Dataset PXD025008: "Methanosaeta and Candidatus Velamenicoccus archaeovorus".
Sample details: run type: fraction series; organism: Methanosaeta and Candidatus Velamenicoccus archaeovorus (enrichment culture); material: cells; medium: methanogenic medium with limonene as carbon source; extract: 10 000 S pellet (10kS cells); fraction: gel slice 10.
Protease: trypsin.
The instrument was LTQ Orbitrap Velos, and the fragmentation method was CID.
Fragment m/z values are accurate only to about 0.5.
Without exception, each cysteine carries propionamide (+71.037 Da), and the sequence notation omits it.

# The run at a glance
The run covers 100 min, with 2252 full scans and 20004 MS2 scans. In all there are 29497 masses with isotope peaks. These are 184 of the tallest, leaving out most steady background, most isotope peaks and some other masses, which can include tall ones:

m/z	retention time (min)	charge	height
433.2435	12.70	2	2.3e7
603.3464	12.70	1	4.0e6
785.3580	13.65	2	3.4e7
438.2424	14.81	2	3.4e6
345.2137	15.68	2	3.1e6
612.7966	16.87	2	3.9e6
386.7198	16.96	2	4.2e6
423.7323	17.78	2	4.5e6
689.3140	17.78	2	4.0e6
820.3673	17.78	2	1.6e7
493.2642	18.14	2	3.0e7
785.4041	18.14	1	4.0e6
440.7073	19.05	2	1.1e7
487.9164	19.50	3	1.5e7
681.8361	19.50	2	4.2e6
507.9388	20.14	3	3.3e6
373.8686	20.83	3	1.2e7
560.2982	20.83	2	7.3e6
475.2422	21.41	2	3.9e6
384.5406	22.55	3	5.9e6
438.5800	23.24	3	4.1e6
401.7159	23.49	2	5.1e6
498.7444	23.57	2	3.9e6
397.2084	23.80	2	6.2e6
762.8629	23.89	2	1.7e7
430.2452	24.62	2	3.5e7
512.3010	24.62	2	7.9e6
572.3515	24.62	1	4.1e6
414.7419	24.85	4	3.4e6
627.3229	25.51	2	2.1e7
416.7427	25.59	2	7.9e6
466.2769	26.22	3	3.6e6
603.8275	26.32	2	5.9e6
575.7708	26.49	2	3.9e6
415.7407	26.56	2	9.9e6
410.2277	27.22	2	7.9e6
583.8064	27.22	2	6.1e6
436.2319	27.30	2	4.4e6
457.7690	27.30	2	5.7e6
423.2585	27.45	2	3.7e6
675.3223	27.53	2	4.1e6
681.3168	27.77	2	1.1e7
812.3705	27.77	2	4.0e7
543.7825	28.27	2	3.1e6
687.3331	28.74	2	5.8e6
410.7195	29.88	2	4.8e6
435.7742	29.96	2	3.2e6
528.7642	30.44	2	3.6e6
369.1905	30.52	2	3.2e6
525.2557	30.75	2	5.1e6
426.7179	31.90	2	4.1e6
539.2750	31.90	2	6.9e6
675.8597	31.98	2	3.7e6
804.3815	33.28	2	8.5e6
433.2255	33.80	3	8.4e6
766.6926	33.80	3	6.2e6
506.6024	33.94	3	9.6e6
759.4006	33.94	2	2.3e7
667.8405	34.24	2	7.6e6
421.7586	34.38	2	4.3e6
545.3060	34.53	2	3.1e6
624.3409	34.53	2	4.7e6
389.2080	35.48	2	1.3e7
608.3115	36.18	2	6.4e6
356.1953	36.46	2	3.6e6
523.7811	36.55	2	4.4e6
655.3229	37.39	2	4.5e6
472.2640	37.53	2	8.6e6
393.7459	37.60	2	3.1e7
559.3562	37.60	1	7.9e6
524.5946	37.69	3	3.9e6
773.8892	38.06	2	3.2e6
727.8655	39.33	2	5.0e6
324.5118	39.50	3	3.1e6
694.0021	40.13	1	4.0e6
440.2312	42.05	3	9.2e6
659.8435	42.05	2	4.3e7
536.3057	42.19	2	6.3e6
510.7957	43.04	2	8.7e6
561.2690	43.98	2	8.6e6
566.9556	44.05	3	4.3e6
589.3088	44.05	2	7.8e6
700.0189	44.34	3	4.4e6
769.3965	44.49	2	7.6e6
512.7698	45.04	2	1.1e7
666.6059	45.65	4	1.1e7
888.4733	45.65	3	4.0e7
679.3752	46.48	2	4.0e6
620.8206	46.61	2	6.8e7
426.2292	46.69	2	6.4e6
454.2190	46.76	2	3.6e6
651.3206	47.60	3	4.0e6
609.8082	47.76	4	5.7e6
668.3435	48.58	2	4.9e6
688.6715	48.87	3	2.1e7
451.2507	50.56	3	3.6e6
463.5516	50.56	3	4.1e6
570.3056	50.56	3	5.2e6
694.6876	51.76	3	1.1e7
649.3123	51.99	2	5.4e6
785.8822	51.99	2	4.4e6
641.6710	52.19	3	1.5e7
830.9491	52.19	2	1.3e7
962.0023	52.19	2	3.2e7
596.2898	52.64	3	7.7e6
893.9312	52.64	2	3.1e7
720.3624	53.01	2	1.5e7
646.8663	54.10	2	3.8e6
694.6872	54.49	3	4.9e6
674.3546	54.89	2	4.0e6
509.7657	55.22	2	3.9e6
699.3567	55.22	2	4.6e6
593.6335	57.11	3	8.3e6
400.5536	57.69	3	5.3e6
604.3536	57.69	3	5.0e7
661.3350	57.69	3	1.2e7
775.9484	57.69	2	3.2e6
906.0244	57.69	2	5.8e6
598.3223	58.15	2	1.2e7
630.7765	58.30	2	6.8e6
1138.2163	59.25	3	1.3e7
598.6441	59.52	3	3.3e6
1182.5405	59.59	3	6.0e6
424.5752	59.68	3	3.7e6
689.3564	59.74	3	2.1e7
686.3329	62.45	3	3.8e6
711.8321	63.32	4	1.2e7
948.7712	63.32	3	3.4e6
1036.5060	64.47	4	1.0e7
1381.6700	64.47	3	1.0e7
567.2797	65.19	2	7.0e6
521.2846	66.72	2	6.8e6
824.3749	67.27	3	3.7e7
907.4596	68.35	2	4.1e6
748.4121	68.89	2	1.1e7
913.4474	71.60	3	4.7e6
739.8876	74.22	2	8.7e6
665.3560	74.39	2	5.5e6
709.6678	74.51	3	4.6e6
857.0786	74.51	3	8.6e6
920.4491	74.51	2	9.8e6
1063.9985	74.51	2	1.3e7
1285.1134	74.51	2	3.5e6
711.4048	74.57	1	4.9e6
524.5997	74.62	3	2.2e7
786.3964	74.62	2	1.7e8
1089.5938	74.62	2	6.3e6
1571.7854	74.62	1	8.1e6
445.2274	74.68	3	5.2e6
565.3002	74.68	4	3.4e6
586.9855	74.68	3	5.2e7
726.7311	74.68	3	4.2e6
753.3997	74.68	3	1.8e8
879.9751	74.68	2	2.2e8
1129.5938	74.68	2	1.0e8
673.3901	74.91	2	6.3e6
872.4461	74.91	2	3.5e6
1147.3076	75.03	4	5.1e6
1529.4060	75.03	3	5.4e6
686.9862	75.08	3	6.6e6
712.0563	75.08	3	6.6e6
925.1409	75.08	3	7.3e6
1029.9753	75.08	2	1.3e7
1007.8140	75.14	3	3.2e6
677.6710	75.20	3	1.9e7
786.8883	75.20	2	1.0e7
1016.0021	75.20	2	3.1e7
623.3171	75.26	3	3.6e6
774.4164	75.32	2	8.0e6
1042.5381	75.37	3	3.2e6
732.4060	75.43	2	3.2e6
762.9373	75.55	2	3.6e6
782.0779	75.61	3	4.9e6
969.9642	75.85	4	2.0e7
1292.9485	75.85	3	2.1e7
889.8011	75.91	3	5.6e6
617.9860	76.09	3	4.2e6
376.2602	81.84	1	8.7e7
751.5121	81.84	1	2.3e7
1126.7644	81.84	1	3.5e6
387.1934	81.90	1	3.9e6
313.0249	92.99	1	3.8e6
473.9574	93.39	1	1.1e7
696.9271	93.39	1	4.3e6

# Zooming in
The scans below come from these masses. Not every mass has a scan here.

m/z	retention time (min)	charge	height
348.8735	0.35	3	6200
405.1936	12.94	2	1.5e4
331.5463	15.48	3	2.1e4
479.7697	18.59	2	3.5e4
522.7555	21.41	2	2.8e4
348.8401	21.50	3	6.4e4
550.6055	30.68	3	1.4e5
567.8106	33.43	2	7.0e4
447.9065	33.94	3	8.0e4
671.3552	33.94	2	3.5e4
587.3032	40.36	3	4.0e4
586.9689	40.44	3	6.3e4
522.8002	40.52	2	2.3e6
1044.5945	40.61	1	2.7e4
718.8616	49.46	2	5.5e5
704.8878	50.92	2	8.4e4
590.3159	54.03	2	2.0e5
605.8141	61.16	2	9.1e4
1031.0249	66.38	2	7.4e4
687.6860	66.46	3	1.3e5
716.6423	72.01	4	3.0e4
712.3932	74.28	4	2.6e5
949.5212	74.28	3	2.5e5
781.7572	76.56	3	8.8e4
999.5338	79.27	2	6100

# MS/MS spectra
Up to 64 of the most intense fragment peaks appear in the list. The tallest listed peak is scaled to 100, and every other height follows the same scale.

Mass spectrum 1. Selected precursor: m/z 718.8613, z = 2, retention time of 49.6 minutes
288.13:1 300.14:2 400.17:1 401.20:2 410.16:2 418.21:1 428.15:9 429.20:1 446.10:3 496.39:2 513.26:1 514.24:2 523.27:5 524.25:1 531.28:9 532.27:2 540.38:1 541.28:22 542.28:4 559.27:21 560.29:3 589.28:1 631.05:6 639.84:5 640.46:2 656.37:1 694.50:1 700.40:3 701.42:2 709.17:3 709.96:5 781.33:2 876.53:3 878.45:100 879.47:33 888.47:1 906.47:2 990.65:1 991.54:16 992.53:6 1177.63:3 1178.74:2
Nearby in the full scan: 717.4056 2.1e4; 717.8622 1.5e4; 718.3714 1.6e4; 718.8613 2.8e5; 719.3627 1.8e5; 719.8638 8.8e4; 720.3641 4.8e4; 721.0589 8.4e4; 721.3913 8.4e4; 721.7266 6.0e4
Leading candidate: SATWLPSYGAEVR, probability 99%
Matched peaks:
- y8, 878.45
- y8 isotope, 879.47
- b5-H2O, 541.28
- b5, 559.27
- y9, 991.54
- y5, 531.28
- b4-H2O, 428.15
- y9 isotope, 992.53
- y11^2+, 639.84
- p-H2O^2+, 709.96
- b5 isotope, 560.29
- y10, 1177.63
- b4, 446.10
- y9^2+, 496.39
- y10 isotope, 1178.74
- b8, 906.47
- y5 isotope, 532.27
- b8-H2O, 888.47
- b4-H2O isotope, 429.20
- b6, 656.37

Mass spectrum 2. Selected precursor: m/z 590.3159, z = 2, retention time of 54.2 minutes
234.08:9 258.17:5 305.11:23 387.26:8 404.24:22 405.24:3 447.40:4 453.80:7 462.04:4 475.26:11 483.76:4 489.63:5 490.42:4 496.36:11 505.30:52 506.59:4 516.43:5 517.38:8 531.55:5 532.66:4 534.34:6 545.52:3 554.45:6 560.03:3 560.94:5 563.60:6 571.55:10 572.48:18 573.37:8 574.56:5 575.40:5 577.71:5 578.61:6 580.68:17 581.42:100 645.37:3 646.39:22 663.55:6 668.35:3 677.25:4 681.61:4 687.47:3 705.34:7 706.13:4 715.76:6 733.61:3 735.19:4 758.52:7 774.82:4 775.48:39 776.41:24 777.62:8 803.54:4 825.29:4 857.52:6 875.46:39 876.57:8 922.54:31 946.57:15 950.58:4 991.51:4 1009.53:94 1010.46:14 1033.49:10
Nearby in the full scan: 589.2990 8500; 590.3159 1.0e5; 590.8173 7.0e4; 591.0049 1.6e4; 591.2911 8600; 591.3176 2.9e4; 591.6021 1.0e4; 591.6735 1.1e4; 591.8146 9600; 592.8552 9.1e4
Leading candidate: GISFEEIVASK, probability 99%
Matched peaks:
- p-H2O^2+, 581.42
- y9, 1009.53
- y9^2+, 505.30
- b8, 875.46
- y7, 775.48
- y8, 922.54
- b7, 776.41
- y3, 305.11
- y4, 404.24
- y6, 646.39
- b9, 946.57
- y9 isotope, 1010.46
- y9-H2O^2+, 496.36
- b10, 1033.49
- y2, 234.08
- y5, 517.38
- b8 isotope, 876.57
- b8-H2O, 857.52
- b5, 534.34
- b3, 258.17
- y9-H2O, 991.51
- b4, 405.24
- b6-H2O, 645.37

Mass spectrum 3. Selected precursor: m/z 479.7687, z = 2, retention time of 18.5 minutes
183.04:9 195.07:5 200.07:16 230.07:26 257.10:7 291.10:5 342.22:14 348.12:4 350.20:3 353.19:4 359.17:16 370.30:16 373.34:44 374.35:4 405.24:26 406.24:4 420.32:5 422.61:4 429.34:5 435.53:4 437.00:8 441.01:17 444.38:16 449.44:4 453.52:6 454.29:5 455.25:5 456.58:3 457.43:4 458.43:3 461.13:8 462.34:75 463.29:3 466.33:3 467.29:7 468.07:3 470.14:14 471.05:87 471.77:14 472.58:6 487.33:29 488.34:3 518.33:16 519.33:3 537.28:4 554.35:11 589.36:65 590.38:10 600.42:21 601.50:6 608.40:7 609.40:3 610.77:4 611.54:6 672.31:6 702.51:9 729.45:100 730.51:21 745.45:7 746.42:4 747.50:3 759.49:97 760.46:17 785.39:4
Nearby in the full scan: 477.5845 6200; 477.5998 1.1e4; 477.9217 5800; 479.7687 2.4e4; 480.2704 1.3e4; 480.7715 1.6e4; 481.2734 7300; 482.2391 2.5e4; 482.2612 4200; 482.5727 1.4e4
Leading candidate: AQGIAIGNSK, probability 99%
Matched peaks:
- y8, 759.49
- p-H2O^2+, 471.05
- y6, 589.36
- y4, 405.24
- y8 isotope, 760.46
- b4, 370.30
- y9^2+, 444.38
- b2, 200.07
- y5, 518.33
- a4, 342.22
- b6, 554.35
- y6 isotope, 590.38
- y7, 702.51
- b2-NH3, 183.04
- b3, 257.10
- y4 isotope, 406.24
- b4-NH3, 353.19
- y3, 348.12
- b6-NH3, 537.28
- y5 isotope, 519.33

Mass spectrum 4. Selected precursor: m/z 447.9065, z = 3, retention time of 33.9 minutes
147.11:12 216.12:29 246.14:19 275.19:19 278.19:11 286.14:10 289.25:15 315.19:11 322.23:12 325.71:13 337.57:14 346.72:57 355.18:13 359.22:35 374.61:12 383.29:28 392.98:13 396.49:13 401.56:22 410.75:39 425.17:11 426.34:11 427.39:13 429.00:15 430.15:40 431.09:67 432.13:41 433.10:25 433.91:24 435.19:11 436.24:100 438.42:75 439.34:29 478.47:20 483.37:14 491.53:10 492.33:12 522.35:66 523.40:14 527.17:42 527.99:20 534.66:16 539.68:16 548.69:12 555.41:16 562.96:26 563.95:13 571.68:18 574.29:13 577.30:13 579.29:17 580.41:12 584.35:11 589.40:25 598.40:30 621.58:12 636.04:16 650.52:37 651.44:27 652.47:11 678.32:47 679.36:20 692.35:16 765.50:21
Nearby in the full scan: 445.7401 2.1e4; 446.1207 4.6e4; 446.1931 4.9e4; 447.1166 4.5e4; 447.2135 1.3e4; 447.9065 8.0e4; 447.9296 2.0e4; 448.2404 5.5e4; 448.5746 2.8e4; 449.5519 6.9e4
Leading candidate: AKEFTDQYLVK, probability 99%
Matched peaks:
- y4, 522.35
- b6^2+, 346.72
- b7^2+, 410.75
- y5, 650.52
- y3, 359.22
- b10^2+, 598.40
- y6^2+, 383.29
- y6, 765.50
- y2, 246.14
- y10^2+, 636.04
- b6, 692.35
- b5^2+, 289.25
- y4 isotope, 523.40
- b5, 577.30
- y5^2+, 325.71
- y1, 147.11
- b8^2+, 492.33

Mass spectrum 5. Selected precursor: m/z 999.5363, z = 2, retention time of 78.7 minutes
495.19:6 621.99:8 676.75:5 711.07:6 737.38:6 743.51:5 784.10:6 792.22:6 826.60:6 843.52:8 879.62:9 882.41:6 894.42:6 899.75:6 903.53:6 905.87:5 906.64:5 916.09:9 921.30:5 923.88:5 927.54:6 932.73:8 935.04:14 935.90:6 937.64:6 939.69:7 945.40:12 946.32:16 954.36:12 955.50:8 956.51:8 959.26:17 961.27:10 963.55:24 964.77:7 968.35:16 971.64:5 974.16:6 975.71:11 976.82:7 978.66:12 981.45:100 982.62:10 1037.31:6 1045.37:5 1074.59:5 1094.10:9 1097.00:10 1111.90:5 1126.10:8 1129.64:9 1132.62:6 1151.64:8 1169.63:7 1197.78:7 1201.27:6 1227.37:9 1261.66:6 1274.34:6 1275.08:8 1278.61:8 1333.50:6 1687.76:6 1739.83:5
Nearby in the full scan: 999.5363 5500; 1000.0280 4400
Leading candidate: none found

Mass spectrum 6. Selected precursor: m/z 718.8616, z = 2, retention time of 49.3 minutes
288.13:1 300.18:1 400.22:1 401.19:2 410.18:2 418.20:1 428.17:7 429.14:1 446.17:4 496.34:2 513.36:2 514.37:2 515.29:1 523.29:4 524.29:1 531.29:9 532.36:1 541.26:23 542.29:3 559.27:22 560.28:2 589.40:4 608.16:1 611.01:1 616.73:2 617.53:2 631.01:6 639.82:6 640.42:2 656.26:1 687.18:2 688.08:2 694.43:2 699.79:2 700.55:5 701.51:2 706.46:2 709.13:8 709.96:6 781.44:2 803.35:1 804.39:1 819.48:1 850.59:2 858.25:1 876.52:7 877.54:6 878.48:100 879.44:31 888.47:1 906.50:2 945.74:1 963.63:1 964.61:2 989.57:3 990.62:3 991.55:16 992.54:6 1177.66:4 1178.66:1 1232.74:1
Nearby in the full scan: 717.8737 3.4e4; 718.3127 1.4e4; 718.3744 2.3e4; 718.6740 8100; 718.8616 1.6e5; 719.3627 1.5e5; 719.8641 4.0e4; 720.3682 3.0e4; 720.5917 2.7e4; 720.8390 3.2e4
The same precursor as scan 1 and at about the same time. Shared peaks include that scan's b4, b5, b8, y5, y8, y9, y10 and y11^2+.
Leading candidate: SATWLPSYGAEVR, probability 99%
Matched peaks:
- y8, 878.48
- y8 isotope, 879.44
- b5-H2O, 541.26
- b5, 559.27
- y9, 991.55
- y5, 531.29
- b4-H2O, 428.17
- y11^2+, 639.82
- y9 isotope, 992.54
- y11-H2O^2+, 631.01
- b4, 446.17
- y10^2+, 589.40
- y10, 1177.66
- b8, 906.50
- b5 isotope, 560.28
- b4-H2O isotope, 429.14
- y10 isotope, 1178.66
- y5 isotope, 532.36

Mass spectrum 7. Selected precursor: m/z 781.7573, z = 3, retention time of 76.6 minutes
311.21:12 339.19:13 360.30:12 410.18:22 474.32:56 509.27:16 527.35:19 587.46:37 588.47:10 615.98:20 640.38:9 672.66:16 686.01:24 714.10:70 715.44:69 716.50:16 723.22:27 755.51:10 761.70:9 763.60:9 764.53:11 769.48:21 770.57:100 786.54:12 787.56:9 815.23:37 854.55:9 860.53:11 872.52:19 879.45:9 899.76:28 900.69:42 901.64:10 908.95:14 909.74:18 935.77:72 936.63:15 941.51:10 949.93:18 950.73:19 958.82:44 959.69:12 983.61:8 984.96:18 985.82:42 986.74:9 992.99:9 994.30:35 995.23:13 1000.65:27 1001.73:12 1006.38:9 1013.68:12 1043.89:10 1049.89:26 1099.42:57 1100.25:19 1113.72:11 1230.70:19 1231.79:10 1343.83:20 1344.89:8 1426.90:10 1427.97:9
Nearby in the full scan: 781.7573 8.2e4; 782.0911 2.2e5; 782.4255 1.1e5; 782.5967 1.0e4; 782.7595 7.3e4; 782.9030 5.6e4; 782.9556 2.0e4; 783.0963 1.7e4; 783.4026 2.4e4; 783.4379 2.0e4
Leading candidate: EGAVAVDMVSSALLTIAQLNNVK, probability 99%
Matched peaks:
- b16-H2O^2+, 770.57
- b19^2+, 935.77
- b15-H2O^2+, 714.10
- y6, 715.44
- b22^2+, 1099.42
- y4, 474.32
- y18^2+, 958.82
- b17^2+, 815.23
- y5, 587.46
- y19^2+, 994.30
- y8, 899.76
- b15^2+, 723.22
- y9, 1000.65
- b21^2+, 1049.89
- y7-NH3, 769.48
- b13^2+, 615.98
- b14, 1343.83
- b13, 1230.70
- b9, 872.52
- b6, 527.35
- b6-H2O, 509.27
- y6 isotope, 716.50
- b14^2+, 672.66
- y17^2+, 908.95
- b4-H2O, 339.19
- y7, 786.54
- y9 isotope, 1001.73
- y3, 360.30
- y10, 1113.72
- b10-H2O, 941.51
- b13 isotope, 1231.79
- b8-H2O, 755.51
- y5 isotope, 588.47
- y20^2+, 1043.89
- b9-H2O, 854.55
- b14 isotope, 1344.89
- y9-NH3 or b20-H2O^2+, 983.61

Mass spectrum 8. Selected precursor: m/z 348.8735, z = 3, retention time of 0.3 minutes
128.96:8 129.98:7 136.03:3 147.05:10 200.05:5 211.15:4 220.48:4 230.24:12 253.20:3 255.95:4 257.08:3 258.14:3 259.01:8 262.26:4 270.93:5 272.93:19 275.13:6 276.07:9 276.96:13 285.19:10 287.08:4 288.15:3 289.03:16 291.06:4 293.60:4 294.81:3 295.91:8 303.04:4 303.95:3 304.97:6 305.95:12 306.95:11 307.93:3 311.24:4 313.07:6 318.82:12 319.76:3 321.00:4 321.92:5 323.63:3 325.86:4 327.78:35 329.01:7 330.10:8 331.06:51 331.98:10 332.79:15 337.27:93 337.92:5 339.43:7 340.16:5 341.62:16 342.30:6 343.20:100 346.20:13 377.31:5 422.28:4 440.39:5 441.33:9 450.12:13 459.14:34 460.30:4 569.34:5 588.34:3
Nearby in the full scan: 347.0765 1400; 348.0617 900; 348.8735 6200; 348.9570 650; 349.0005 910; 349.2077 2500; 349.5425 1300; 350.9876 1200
Leading candidate: KKAEELAQK, probability 99%
Matched peaks:
- p-H2O^3+, 343.20
- y4 or y8^2+, 459.14
- y3, 346.20
- y4^2+, 230.24
- y1, 147.05
- y2, 275.13
- y5, 588.34

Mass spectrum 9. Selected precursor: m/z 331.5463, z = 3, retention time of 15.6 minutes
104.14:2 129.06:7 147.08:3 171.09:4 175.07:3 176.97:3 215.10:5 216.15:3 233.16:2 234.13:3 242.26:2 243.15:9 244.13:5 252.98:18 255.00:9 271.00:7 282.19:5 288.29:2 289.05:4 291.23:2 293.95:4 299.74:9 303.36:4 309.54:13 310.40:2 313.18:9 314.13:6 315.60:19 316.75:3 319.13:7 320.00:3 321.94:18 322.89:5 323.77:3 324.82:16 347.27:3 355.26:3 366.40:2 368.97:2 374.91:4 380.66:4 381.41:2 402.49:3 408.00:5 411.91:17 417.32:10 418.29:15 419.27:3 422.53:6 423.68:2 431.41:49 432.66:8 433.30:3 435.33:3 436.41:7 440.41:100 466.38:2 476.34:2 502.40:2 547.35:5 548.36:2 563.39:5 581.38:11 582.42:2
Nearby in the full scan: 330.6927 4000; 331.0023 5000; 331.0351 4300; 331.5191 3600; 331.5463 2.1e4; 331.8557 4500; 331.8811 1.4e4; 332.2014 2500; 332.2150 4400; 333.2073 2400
Leading candidate: LGLKPHISK, probability 99%
Matched peaks:
- y8^2+, 440.41
- y8-H2O^2+, 431.41
- y7^2+, 411.91
- y5, 581.38
- b5^2+, 255.00
- b2, 171.09
- y3, 347.27
- y1, 147.08
- y5 isotope, 582.42

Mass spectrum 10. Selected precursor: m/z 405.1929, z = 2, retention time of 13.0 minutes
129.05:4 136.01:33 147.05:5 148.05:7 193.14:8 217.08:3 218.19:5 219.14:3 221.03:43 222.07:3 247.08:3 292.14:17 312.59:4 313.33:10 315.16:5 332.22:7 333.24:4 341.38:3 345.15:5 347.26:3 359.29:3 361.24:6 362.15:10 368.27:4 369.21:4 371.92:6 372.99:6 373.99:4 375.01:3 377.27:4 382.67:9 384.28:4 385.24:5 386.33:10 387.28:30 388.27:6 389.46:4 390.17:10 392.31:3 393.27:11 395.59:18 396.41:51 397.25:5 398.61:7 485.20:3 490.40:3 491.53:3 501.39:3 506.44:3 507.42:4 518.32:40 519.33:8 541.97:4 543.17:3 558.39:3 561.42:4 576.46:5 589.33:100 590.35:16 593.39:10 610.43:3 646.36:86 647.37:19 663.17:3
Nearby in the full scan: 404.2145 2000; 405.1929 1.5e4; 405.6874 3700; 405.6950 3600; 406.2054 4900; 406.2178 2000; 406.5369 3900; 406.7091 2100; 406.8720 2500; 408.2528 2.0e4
Leading candidate: unassigned

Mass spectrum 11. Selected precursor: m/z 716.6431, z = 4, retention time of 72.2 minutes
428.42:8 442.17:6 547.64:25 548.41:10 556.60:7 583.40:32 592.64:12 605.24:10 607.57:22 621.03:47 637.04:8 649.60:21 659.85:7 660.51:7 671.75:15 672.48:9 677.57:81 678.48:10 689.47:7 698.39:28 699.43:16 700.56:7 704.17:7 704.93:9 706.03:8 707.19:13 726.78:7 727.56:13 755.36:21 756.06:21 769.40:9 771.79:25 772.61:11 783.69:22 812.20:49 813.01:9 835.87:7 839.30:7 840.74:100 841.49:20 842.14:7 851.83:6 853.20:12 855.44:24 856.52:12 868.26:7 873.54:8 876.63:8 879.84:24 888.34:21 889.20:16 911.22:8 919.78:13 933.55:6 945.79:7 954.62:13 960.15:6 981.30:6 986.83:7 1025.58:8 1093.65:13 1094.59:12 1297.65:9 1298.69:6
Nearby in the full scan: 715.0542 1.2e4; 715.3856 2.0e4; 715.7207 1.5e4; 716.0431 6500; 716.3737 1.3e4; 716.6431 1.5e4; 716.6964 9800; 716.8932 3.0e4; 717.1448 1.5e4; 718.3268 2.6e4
Leading candidate: LLIGDDEVVASAGGLVIM(ox)PAGVPHAVFAK isolated at M+1, probability 99%
Matched peaks:
- y17^2+, 840.74
- y13^2+, 677.57
- y16^2+ or b17^2+, 812.20
- y12^2+ or b13^2+, 621.03
- b8, 855.44
- y27^3+, 879.84
- y15^2+, 783.69
- b14^2+, 649.60
- b16^2+, 755.36
- y11, 1093.65
- y19^2+, 919.78
- b9, 954.62
- b8 isotope, 856.52
- y6, 672.48
- b14, 1297.65
- y7, 769.40
- b10, 1025.58
- y14^2+, 726.78
- b14 isotope, 1298.69

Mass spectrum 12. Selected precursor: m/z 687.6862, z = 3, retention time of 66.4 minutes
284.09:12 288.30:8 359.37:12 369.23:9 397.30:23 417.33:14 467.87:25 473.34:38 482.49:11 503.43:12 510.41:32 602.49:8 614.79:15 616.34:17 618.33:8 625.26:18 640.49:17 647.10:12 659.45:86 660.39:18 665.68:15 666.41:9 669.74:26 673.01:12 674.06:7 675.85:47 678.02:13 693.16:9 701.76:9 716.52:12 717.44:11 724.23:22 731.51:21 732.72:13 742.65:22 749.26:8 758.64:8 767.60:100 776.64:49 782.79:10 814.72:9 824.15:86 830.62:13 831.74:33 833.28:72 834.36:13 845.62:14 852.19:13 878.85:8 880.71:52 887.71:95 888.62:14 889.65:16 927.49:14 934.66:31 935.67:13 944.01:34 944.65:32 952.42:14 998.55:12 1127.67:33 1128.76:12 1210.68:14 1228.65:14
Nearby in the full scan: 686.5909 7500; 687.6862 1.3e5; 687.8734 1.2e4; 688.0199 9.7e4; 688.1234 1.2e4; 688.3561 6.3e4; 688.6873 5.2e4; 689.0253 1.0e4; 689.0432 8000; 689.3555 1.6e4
Leading candidate: IGIIISTNDAETCWNALR, probability 99%
Matched peaks:
- b16^2+, 887.71
- y5, 659.45
- y14^2+ or y6, 833.28
- y13^2+, 776.64
- y4, 473.34
- b17^2+, 944.01
- b11, 1127.67
- b5, 510.41
- y7, 934.66
- y7^2+, 467.87
- b4, 397.30
- y10^2+, 625.26
- y5 isotope, 660.39
- y10-H2O^2+, 616.34
- y15^2+, 889.65
- b12^2+, 614.79
- b9, 927.49
- b12-H2O, 1210.68
- y6^2+, 417.33
- b12, 1228.65
- y7 isotope, 935.67
- b15^2+, 852.19
- y3, 359.37
- b11 isotope, 1128.76
- b10, 998.55
- y2, 288.30

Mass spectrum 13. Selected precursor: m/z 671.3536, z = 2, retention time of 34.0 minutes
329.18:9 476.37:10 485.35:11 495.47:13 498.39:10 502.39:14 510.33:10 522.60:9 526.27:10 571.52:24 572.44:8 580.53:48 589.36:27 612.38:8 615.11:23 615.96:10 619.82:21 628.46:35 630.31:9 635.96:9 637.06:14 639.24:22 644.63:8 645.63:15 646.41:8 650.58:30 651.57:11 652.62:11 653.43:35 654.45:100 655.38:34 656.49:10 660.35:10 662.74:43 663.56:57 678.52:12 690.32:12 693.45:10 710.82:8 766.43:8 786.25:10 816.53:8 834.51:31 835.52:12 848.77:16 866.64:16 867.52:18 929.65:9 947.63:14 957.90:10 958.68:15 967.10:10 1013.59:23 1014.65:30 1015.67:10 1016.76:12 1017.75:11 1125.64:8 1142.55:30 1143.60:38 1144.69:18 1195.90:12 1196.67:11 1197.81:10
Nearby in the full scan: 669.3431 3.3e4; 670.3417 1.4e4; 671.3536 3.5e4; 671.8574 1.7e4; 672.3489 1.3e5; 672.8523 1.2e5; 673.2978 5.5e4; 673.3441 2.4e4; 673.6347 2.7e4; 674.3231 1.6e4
Same neutral mass as scan 4, in a different charge state and at about the same time. Shared peaks include scan 4's y4, y5 and y10^2+.
Leading candidate: AKEFTDQYLVK, probability 98%
Matched peaks:
- p-H2O^2+, 662.74
- y9, 1142.55
- y5, 650.58
- y8, 1013.59
- y7, 866.64
- y5 isotope, 651.57
- b4, 476.37
- y4, 522.60
- b3, 329.18
- y10^2+, 635.96
- y9-NH3, 1125.64

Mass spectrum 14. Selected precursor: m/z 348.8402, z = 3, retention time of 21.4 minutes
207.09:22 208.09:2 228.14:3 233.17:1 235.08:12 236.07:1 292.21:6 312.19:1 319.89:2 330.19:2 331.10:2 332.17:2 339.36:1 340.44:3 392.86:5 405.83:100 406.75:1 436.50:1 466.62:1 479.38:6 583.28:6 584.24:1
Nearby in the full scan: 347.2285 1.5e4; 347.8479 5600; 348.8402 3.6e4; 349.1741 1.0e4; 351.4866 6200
Leading candidate: SFINPCHR, probability 85%; alternatively another sequence or form, probability 15%
Matched peaks:
- y6^2+, 405.83
- a2, 207.09
- b2, 235.08
- y4^2+, 292.21
- y7^2+, 479.38
- y4, 583.28
- y4 isotope, 584.24

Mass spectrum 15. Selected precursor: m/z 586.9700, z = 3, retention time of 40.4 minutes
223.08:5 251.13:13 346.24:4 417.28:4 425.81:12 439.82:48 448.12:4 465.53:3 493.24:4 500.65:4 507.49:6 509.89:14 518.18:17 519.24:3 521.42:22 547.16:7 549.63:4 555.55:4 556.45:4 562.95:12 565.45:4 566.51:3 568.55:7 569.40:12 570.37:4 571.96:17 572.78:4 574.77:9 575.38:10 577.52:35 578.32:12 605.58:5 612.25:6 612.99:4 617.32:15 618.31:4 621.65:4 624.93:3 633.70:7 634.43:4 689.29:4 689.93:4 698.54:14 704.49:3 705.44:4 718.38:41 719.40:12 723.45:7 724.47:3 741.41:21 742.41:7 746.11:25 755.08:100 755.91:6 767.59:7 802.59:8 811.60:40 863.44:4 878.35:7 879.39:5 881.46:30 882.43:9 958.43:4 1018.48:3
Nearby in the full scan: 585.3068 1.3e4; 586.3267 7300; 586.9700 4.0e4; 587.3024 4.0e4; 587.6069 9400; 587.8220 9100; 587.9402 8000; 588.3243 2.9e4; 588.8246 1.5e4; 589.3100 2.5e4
Leading candidate: HLLETFHYTVTNQR, probability 99%
Matched peaks:
- y12^2+, 755.08
- b7^2+, 439.82
- y6, 718.38
- y13^2+, 811.60
- y7, 881.46
- y12-H2O^2+, 746.11
- b8^2+, 521.42
- b6, 741.41
- b9^2+, 571.96
- y4, 518.18
- y5, 617.32
- y8^2+, 509.89
- y11^2+, 698.54
- b2, 251.13
- b9-H2O^2+, 562.95
- y6 isotope, 719.40
- y7 isotope, 882.43
- y9-NH3^2+ or y9-H2O^2+, 574.77
- b7, 878.35
- b6 isotope, 742.41
- b6-H2O, 723.45
- b7 isotope, 879.39
- a2, 223.08
- b3-H2O, 346.24
- y5 isotope, 618.31
- y3, 417.28
- y7-H2O, 863.44
- b4, 493.24
- y8, 1018.48
- b6-H2O isotope, 724.47
- y4 isotope, 519.24

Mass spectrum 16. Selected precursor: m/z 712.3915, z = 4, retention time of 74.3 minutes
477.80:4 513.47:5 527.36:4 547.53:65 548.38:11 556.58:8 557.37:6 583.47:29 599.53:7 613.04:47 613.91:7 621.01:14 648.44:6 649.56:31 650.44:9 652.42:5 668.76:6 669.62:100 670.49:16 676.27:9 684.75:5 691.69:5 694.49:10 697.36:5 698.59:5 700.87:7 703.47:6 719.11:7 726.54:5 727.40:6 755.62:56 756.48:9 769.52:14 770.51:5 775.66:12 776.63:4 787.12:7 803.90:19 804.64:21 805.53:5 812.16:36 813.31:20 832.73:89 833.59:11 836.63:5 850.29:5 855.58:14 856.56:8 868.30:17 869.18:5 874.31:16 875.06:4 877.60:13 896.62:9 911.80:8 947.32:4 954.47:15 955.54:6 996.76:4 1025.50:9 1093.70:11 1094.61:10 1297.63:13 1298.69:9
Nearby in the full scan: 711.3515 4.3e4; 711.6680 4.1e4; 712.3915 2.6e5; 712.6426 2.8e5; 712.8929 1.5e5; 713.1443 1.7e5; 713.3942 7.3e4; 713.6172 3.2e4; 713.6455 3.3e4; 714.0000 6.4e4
Leading candidate: LLIGDDEVVASAGGLVIMPAGVPHAVFAK, probability 99%
Matched peaks:
- y13^2+, 669.62
- y17^2+, 832.73
- y11^2+, 547.53
- b16^2+, 755.62
- y12^2+, 613.04
- b17^2+, 812.16
- b14^2+, 649.56
- y16^2+, 803.90
- y27^3+, 874.31
- b9, 954.47
- b8, 855.58
- b13^2+, 621.01
- y7, 769.52
- b14, 1297.63
- b18^2+, 877.60
- y15^2+, 775.66
- y11, 1093.70
- b10, 1025.50
- b14 isotope, 1298.69
- y19^2+, 911.80
- b8 isotope, 856.56
- y14^2+, 719.11
- b9 isotope, 955.54
- y7 isotope, 770.51
- y20^2+, 947.32

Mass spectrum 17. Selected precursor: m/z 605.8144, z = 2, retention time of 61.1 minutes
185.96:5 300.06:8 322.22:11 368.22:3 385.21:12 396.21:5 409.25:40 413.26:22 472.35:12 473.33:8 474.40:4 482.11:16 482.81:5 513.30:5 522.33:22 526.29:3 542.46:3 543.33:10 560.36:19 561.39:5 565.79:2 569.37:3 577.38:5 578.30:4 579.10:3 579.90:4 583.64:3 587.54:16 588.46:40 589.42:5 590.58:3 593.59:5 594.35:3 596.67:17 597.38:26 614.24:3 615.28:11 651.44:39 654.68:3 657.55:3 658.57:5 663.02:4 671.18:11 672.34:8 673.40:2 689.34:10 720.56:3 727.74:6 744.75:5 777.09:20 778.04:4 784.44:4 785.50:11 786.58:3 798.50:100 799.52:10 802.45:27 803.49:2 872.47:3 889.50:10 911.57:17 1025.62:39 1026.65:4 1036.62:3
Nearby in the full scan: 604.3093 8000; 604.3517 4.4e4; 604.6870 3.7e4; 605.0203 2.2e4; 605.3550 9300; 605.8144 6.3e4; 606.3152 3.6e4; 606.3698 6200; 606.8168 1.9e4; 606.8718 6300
Leading candidate: GQNLFEISFR, probability 99%
Matched peaks:
- y6, 798.50
- y3, 409.25
- y5, 651.44
- y8, 1025.62
- b7, 802.45
- y4, 522.33
- b4, 413.26
- b5, 560.36
- y7, 911.57
- p-H2O^2+, 596.67
- a4, 385.21
- b7-NH3, 785.50
- y2, 322.22
- b8, 889.50
- b6, 689.34
- b5-NH3, 543.33
- y6 isotope, 799.52
- b3, 300.06
- b4-NH3, 396.21
- y8^2+, 513.30
- y9^2+, 577.38
- b5 isotope, 561.39
- b7-H2O, 784.44
- y8 isotope, 1026.65
- b7-NH3 isotope, 786.58
- b8-NH3, 872.47
- b9, 1036.62
- b7 isotope, 803.49

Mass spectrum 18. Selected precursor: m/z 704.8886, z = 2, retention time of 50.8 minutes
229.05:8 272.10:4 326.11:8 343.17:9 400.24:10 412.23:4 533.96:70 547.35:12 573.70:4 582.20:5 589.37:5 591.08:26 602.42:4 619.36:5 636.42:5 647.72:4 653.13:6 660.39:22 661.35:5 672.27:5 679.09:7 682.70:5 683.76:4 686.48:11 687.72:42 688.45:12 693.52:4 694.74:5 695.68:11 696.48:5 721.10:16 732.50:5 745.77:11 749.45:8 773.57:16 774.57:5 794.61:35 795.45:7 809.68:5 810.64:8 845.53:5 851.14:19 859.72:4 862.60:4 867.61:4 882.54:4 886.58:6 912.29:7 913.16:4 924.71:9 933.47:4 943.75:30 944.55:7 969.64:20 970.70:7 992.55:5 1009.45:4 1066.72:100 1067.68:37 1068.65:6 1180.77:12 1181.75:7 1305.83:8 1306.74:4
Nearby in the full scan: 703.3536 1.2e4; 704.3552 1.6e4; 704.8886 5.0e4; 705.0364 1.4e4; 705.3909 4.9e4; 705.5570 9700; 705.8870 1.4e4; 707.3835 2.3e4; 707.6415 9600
Leading candidate: NNNPPVILFGAPR, probability 99%
Matched peaks:
- y10, 1066.72
- y10^2+, 533.96
- y10 isotope, 1067.68
- y11^2+, 591.08
- y6, 660.39
- y9, 969.64
- y7, 773.57
- y11, 1180.77
- y5, 547.35
- y4, 400.24
- b3 or y3, 343.17
- b2, 229.05
- b7, 749.45
- b3-NH3, 326.11
- y11 isotope, 1181.75
- y9 isotope, 970.70
- b9-NH3, 992.55
- b6-NH3, 619.36
- b7-NH3, 732.50
- b6, 636.42
- y7 isotope, 774.57
- b8-NH3, 845.53
- y6 isotope, 661.35
- b8, 862.60
- b9, 1009.45
- y2, 272.10
- a4, 412.23

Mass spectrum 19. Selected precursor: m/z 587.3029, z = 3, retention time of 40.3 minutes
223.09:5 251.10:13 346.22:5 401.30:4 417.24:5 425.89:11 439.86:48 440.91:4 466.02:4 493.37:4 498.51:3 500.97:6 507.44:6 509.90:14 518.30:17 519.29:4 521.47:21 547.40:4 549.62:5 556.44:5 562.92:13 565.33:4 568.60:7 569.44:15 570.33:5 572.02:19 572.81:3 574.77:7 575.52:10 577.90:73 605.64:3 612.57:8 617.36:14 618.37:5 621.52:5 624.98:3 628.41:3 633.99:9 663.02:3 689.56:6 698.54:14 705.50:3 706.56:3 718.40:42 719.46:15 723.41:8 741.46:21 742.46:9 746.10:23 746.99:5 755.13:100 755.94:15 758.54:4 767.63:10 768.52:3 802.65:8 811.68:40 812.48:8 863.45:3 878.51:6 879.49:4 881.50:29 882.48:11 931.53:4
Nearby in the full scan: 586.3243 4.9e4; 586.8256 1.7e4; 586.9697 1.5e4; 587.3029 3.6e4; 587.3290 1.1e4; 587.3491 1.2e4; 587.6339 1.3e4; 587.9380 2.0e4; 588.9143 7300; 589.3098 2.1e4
Leading candidate: HLLETFHYTVTNQR isolated at M+1, probability 99%
Matched peaks:
- y12^2+, 755.13
- b7^2+, 439.86
- y6, 718.40
- y13^2+, 811.68
- y7, 881.50
- y12-H2O^2+, 746.10
- b8^2+, 521.47
- b6, 741.46
- b9^2+, 572.02
- y4, 518.30
- y6 isotope, 719.46
- y11^2+, 698.54
- y5, 617.36
- y8^2+, 509.90
- b9-H2O^2+, 562.92
- b2, 251.10
- y7 isotope, 882.48
- y10^2+, 633.99
- b6 isotope, 742.46
- b6-H2O, 723.41
- b7, 878.51
- y5 isotope, 618.37
- y3, 417.24
- b10^2+, 621.52
- b3-H2O, 346.22
- b7 isotope, 879.49
- y4 isotope, 519.29
- b4, 493.37
- y7-H2O, 863.45

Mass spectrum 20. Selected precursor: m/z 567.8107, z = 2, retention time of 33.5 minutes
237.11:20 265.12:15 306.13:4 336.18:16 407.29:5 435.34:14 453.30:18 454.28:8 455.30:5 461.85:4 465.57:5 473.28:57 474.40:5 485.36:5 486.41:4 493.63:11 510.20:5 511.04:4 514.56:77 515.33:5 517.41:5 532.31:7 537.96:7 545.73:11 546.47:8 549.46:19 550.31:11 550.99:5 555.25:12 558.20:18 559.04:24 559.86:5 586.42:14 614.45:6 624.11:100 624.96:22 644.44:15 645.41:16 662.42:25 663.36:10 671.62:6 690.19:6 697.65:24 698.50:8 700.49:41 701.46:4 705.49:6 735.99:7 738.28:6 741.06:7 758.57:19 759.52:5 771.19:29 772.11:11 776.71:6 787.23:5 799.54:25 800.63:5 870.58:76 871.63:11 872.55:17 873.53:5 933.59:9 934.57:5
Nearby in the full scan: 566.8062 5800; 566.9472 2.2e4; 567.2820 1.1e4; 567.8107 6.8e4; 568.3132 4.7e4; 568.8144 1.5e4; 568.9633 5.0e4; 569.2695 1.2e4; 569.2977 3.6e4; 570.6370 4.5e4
Leading candidate: TYAVNLPTQK, probability 99%
Matched peaks:
- y8, 870.58
- y4, 473.28
- y6, 700.49
- b6, 662.42
- y7, 799.54
- p-H2O^2+, 559.04
- a2, 237.11
- b5, 549.46
- b6-NH3, 645.41
- b3, 336.18
- b6-H2O, 644.44
- b2, 265.12
- y5, 586.42
- b4, 435.34
- y8 isotope, 871.63
- b6 isotope, 663.36
- b5-NH3, 532.31
- y4 isotope, 474.40
- y9^2+, 517.41
- a4, 407.29
- y7 isotope, 800.63
- y6 isotope, 701.46

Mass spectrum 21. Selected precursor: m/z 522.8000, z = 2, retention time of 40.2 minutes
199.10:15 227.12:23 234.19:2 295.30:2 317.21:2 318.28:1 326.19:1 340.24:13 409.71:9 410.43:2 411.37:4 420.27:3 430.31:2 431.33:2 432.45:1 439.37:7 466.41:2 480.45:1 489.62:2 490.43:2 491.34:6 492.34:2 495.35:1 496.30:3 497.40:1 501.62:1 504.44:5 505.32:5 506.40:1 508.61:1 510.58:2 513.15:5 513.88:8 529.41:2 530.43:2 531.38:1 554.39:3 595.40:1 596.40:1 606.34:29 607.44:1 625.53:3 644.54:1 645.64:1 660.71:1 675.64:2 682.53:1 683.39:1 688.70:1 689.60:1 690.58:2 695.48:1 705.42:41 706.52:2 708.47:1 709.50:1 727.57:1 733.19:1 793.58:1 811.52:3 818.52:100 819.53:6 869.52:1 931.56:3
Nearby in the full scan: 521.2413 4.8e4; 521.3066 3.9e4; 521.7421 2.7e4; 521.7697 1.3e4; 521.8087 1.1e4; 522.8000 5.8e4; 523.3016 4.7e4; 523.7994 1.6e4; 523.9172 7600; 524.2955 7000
Leading candidate: LLLVDAGESK, probability 99%
Matched peaks:
- y8, 818.52
- y7, 705.42
- y6, 606.34
- b2, 227.12
- a2, 199.10
- b3, 340.24
- y8^2+, 409.71
- p-H2O^2+, 513.88
- b4, 439.37
- y5, 491.34
- y8 isotope, 819.53
- a4, 411.37
- y4, 420.27
- y9, 931.56
- b5, 554.39
- b8, 811.52
- b6, 625.53
- y5 isotope, 492.34
- y9^2+, 466.41
- y7 isotope, 706.52

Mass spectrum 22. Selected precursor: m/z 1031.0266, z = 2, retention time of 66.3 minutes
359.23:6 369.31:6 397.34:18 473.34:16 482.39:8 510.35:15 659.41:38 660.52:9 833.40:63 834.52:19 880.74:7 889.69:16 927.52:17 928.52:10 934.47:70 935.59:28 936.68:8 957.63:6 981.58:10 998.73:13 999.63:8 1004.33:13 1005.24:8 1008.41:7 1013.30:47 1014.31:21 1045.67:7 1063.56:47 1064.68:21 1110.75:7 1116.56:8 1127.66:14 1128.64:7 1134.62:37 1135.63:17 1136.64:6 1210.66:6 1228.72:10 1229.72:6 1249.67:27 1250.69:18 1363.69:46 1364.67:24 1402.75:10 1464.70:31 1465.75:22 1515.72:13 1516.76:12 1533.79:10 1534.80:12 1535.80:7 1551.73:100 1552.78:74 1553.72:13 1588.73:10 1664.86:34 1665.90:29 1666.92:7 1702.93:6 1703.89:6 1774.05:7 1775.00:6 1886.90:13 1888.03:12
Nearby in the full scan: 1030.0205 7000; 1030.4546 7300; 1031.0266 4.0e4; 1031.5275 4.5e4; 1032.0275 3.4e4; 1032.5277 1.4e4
Same neutral mass as scan 12, in a different charge state and at about the same time. Recurring here: that scan's b10, b11, b12, y3, y4, y5, y7 and y15^2+.
Leading candidate: IGIIISTNDAETCWNALR, probability 99%
Matched peaks:
- y13, 1551.73
- y13 isotope, 1552.78
- y7, 934.47
- y6, 833.40
- y8, 1063.56
- y11, 1363.69
- y5, 659.41
- y9, 1134.62
- y14, 1664.86
- y12, 1464.70
- y14 isotope, 1665.90
- y7 isotope, 935.59
- y10, 1249.67
- y11 isotope, 1364.67
- y12 isotope, 1465.75
- y8 isotope, 1064.68
- y6 isotope, 834.52
- b4, 397.34
- y10 isotope, 1250.69
- b9, 927.52
- y9 isotope, 1135.63
- y4, 473.34
- y15^2+, 889.69
- b5, 510.35
- b11, 1127.66
- b17, 1886.90
- b10, 998.73
- b17 isotope, 1888.03
- y13-NH3, 1534.80
- b13, 1402.75
- b12, 1228.72
- b14, 1588.73
- y13-H2O, 1533.79
- b9 isotope, 928.52
- b10-NH3, 981.58
- y5 isotope, 660.52
- b10 isotope, 999.63
- a5, 482.39
- y9-H2O, 1116.56
- b11 isotope, 1128.64
- y8-H2O, 1045.67
- b16, 1774.05
- b11-NH3, 1110.75
- y13-NH3 isotope, 1535.80
- b15, 1702.93
- b12-H2O, 1210.66
- a4, 369.31
- b16 isotope, 1775.00
- b12 isotope, 1229.72
- y3, 359.23
- b15 isotope, 1703.89

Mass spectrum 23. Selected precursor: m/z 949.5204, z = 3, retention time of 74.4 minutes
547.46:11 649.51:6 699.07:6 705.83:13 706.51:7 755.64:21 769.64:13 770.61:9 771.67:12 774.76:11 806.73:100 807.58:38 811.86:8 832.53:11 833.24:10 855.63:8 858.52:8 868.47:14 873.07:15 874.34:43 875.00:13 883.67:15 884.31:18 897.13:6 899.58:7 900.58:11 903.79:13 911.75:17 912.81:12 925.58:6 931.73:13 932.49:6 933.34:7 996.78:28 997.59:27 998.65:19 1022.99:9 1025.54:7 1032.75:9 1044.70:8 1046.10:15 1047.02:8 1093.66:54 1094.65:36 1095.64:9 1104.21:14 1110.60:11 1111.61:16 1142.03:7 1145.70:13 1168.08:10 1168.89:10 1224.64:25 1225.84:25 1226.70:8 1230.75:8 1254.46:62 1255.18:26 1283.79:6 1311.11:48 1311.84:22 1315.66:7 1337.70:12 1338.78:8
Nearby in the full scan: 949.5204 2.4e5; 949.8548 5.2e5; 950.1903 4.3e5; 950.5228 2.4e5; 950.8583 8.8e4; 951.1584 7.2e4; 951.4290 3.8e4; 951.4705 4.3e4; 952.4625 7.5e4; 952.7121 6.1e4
Same neutral mass as scan 16, in a different charge state and at about the same time. The peaks in common include that scan's b14^2+, b16^2+, y7, y11, y11^2+, y17^2+, y19^2+ and y27^3+.
Leading candidate: LLIGDDEVVASAGGLVIMPAGVPHAVFAK, probability 99%
Matched peaks:
- y26^2+, 1254.46
- y11, 1093.66
- y27^2+, 1311.11
- y27^3+, 874.34
- y11 isotope, 1094.65
- y21^2+ or y10, 996.78
- y25^2+, 1225.84
- y12, 1224.64
- b16^2+, 755.64
- y19^2+, 911.75
- y22^2+, 1046.10
- y7, 769.64
- b15^2+, 705.83
- y13, 1337.70
- y11^2+, 547.46
- y23^2+, 1110.60
- y17^2+, 832.53
- y24^2+, 1168.08
- y13 isotope, 1338.78
- b8, 855.63
- b10, 1025.54
- y9, 925.58
- b14^2+, 649.51

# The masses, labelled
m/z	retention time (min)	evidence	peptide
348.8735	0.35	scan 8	KKAEELAQK
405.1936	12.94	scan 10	unknown
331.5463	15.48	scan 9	LGLKPHISK
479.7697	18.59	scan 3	AQGIAIGNSK
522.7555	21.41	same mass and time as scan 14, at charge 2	SFINPCHR
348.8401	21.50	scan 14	SFINPCHR
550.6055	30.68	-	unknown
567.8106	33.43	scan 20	TYAVNLPTQK
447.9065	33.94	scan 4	AKEFTDQYLVK
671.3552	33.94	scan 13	AKEFTDQYLVK
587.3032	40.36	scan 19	HLLETFHYTVTNQR isolated at M+1
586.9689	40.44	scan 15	HLLETFHYTVTNQR
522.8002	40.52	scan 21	LLLVDAGESK
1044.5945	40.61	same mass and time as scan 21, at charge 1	LLLVDAGESK
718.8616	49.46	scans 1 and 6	SATWLPSYGAEVR
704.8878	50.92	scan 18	NNNPPVILFGAPR
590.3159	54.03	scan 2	GISFEEIVASK
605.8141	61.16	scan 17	GQNLFEISFR
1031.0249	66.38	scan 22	IGIIISTNDAETCWNALR
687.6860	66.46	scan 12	IGIIISTNDAETCWNALR
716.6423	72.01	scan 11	LLIGDDEVVASAGGLVIM(ox)PAGVPHAVFAK isolated at M+1
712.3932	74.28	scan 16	LLIGDDEVVASAGGLVIMPAGVPHAVFAK
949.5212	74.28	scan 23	LLIGDDEVVASAGGLVIMPAGVPHAVFAK
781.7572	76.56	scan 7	EGAVAVDMVSSALLTIAQLNNVK
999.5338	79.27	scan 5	unknown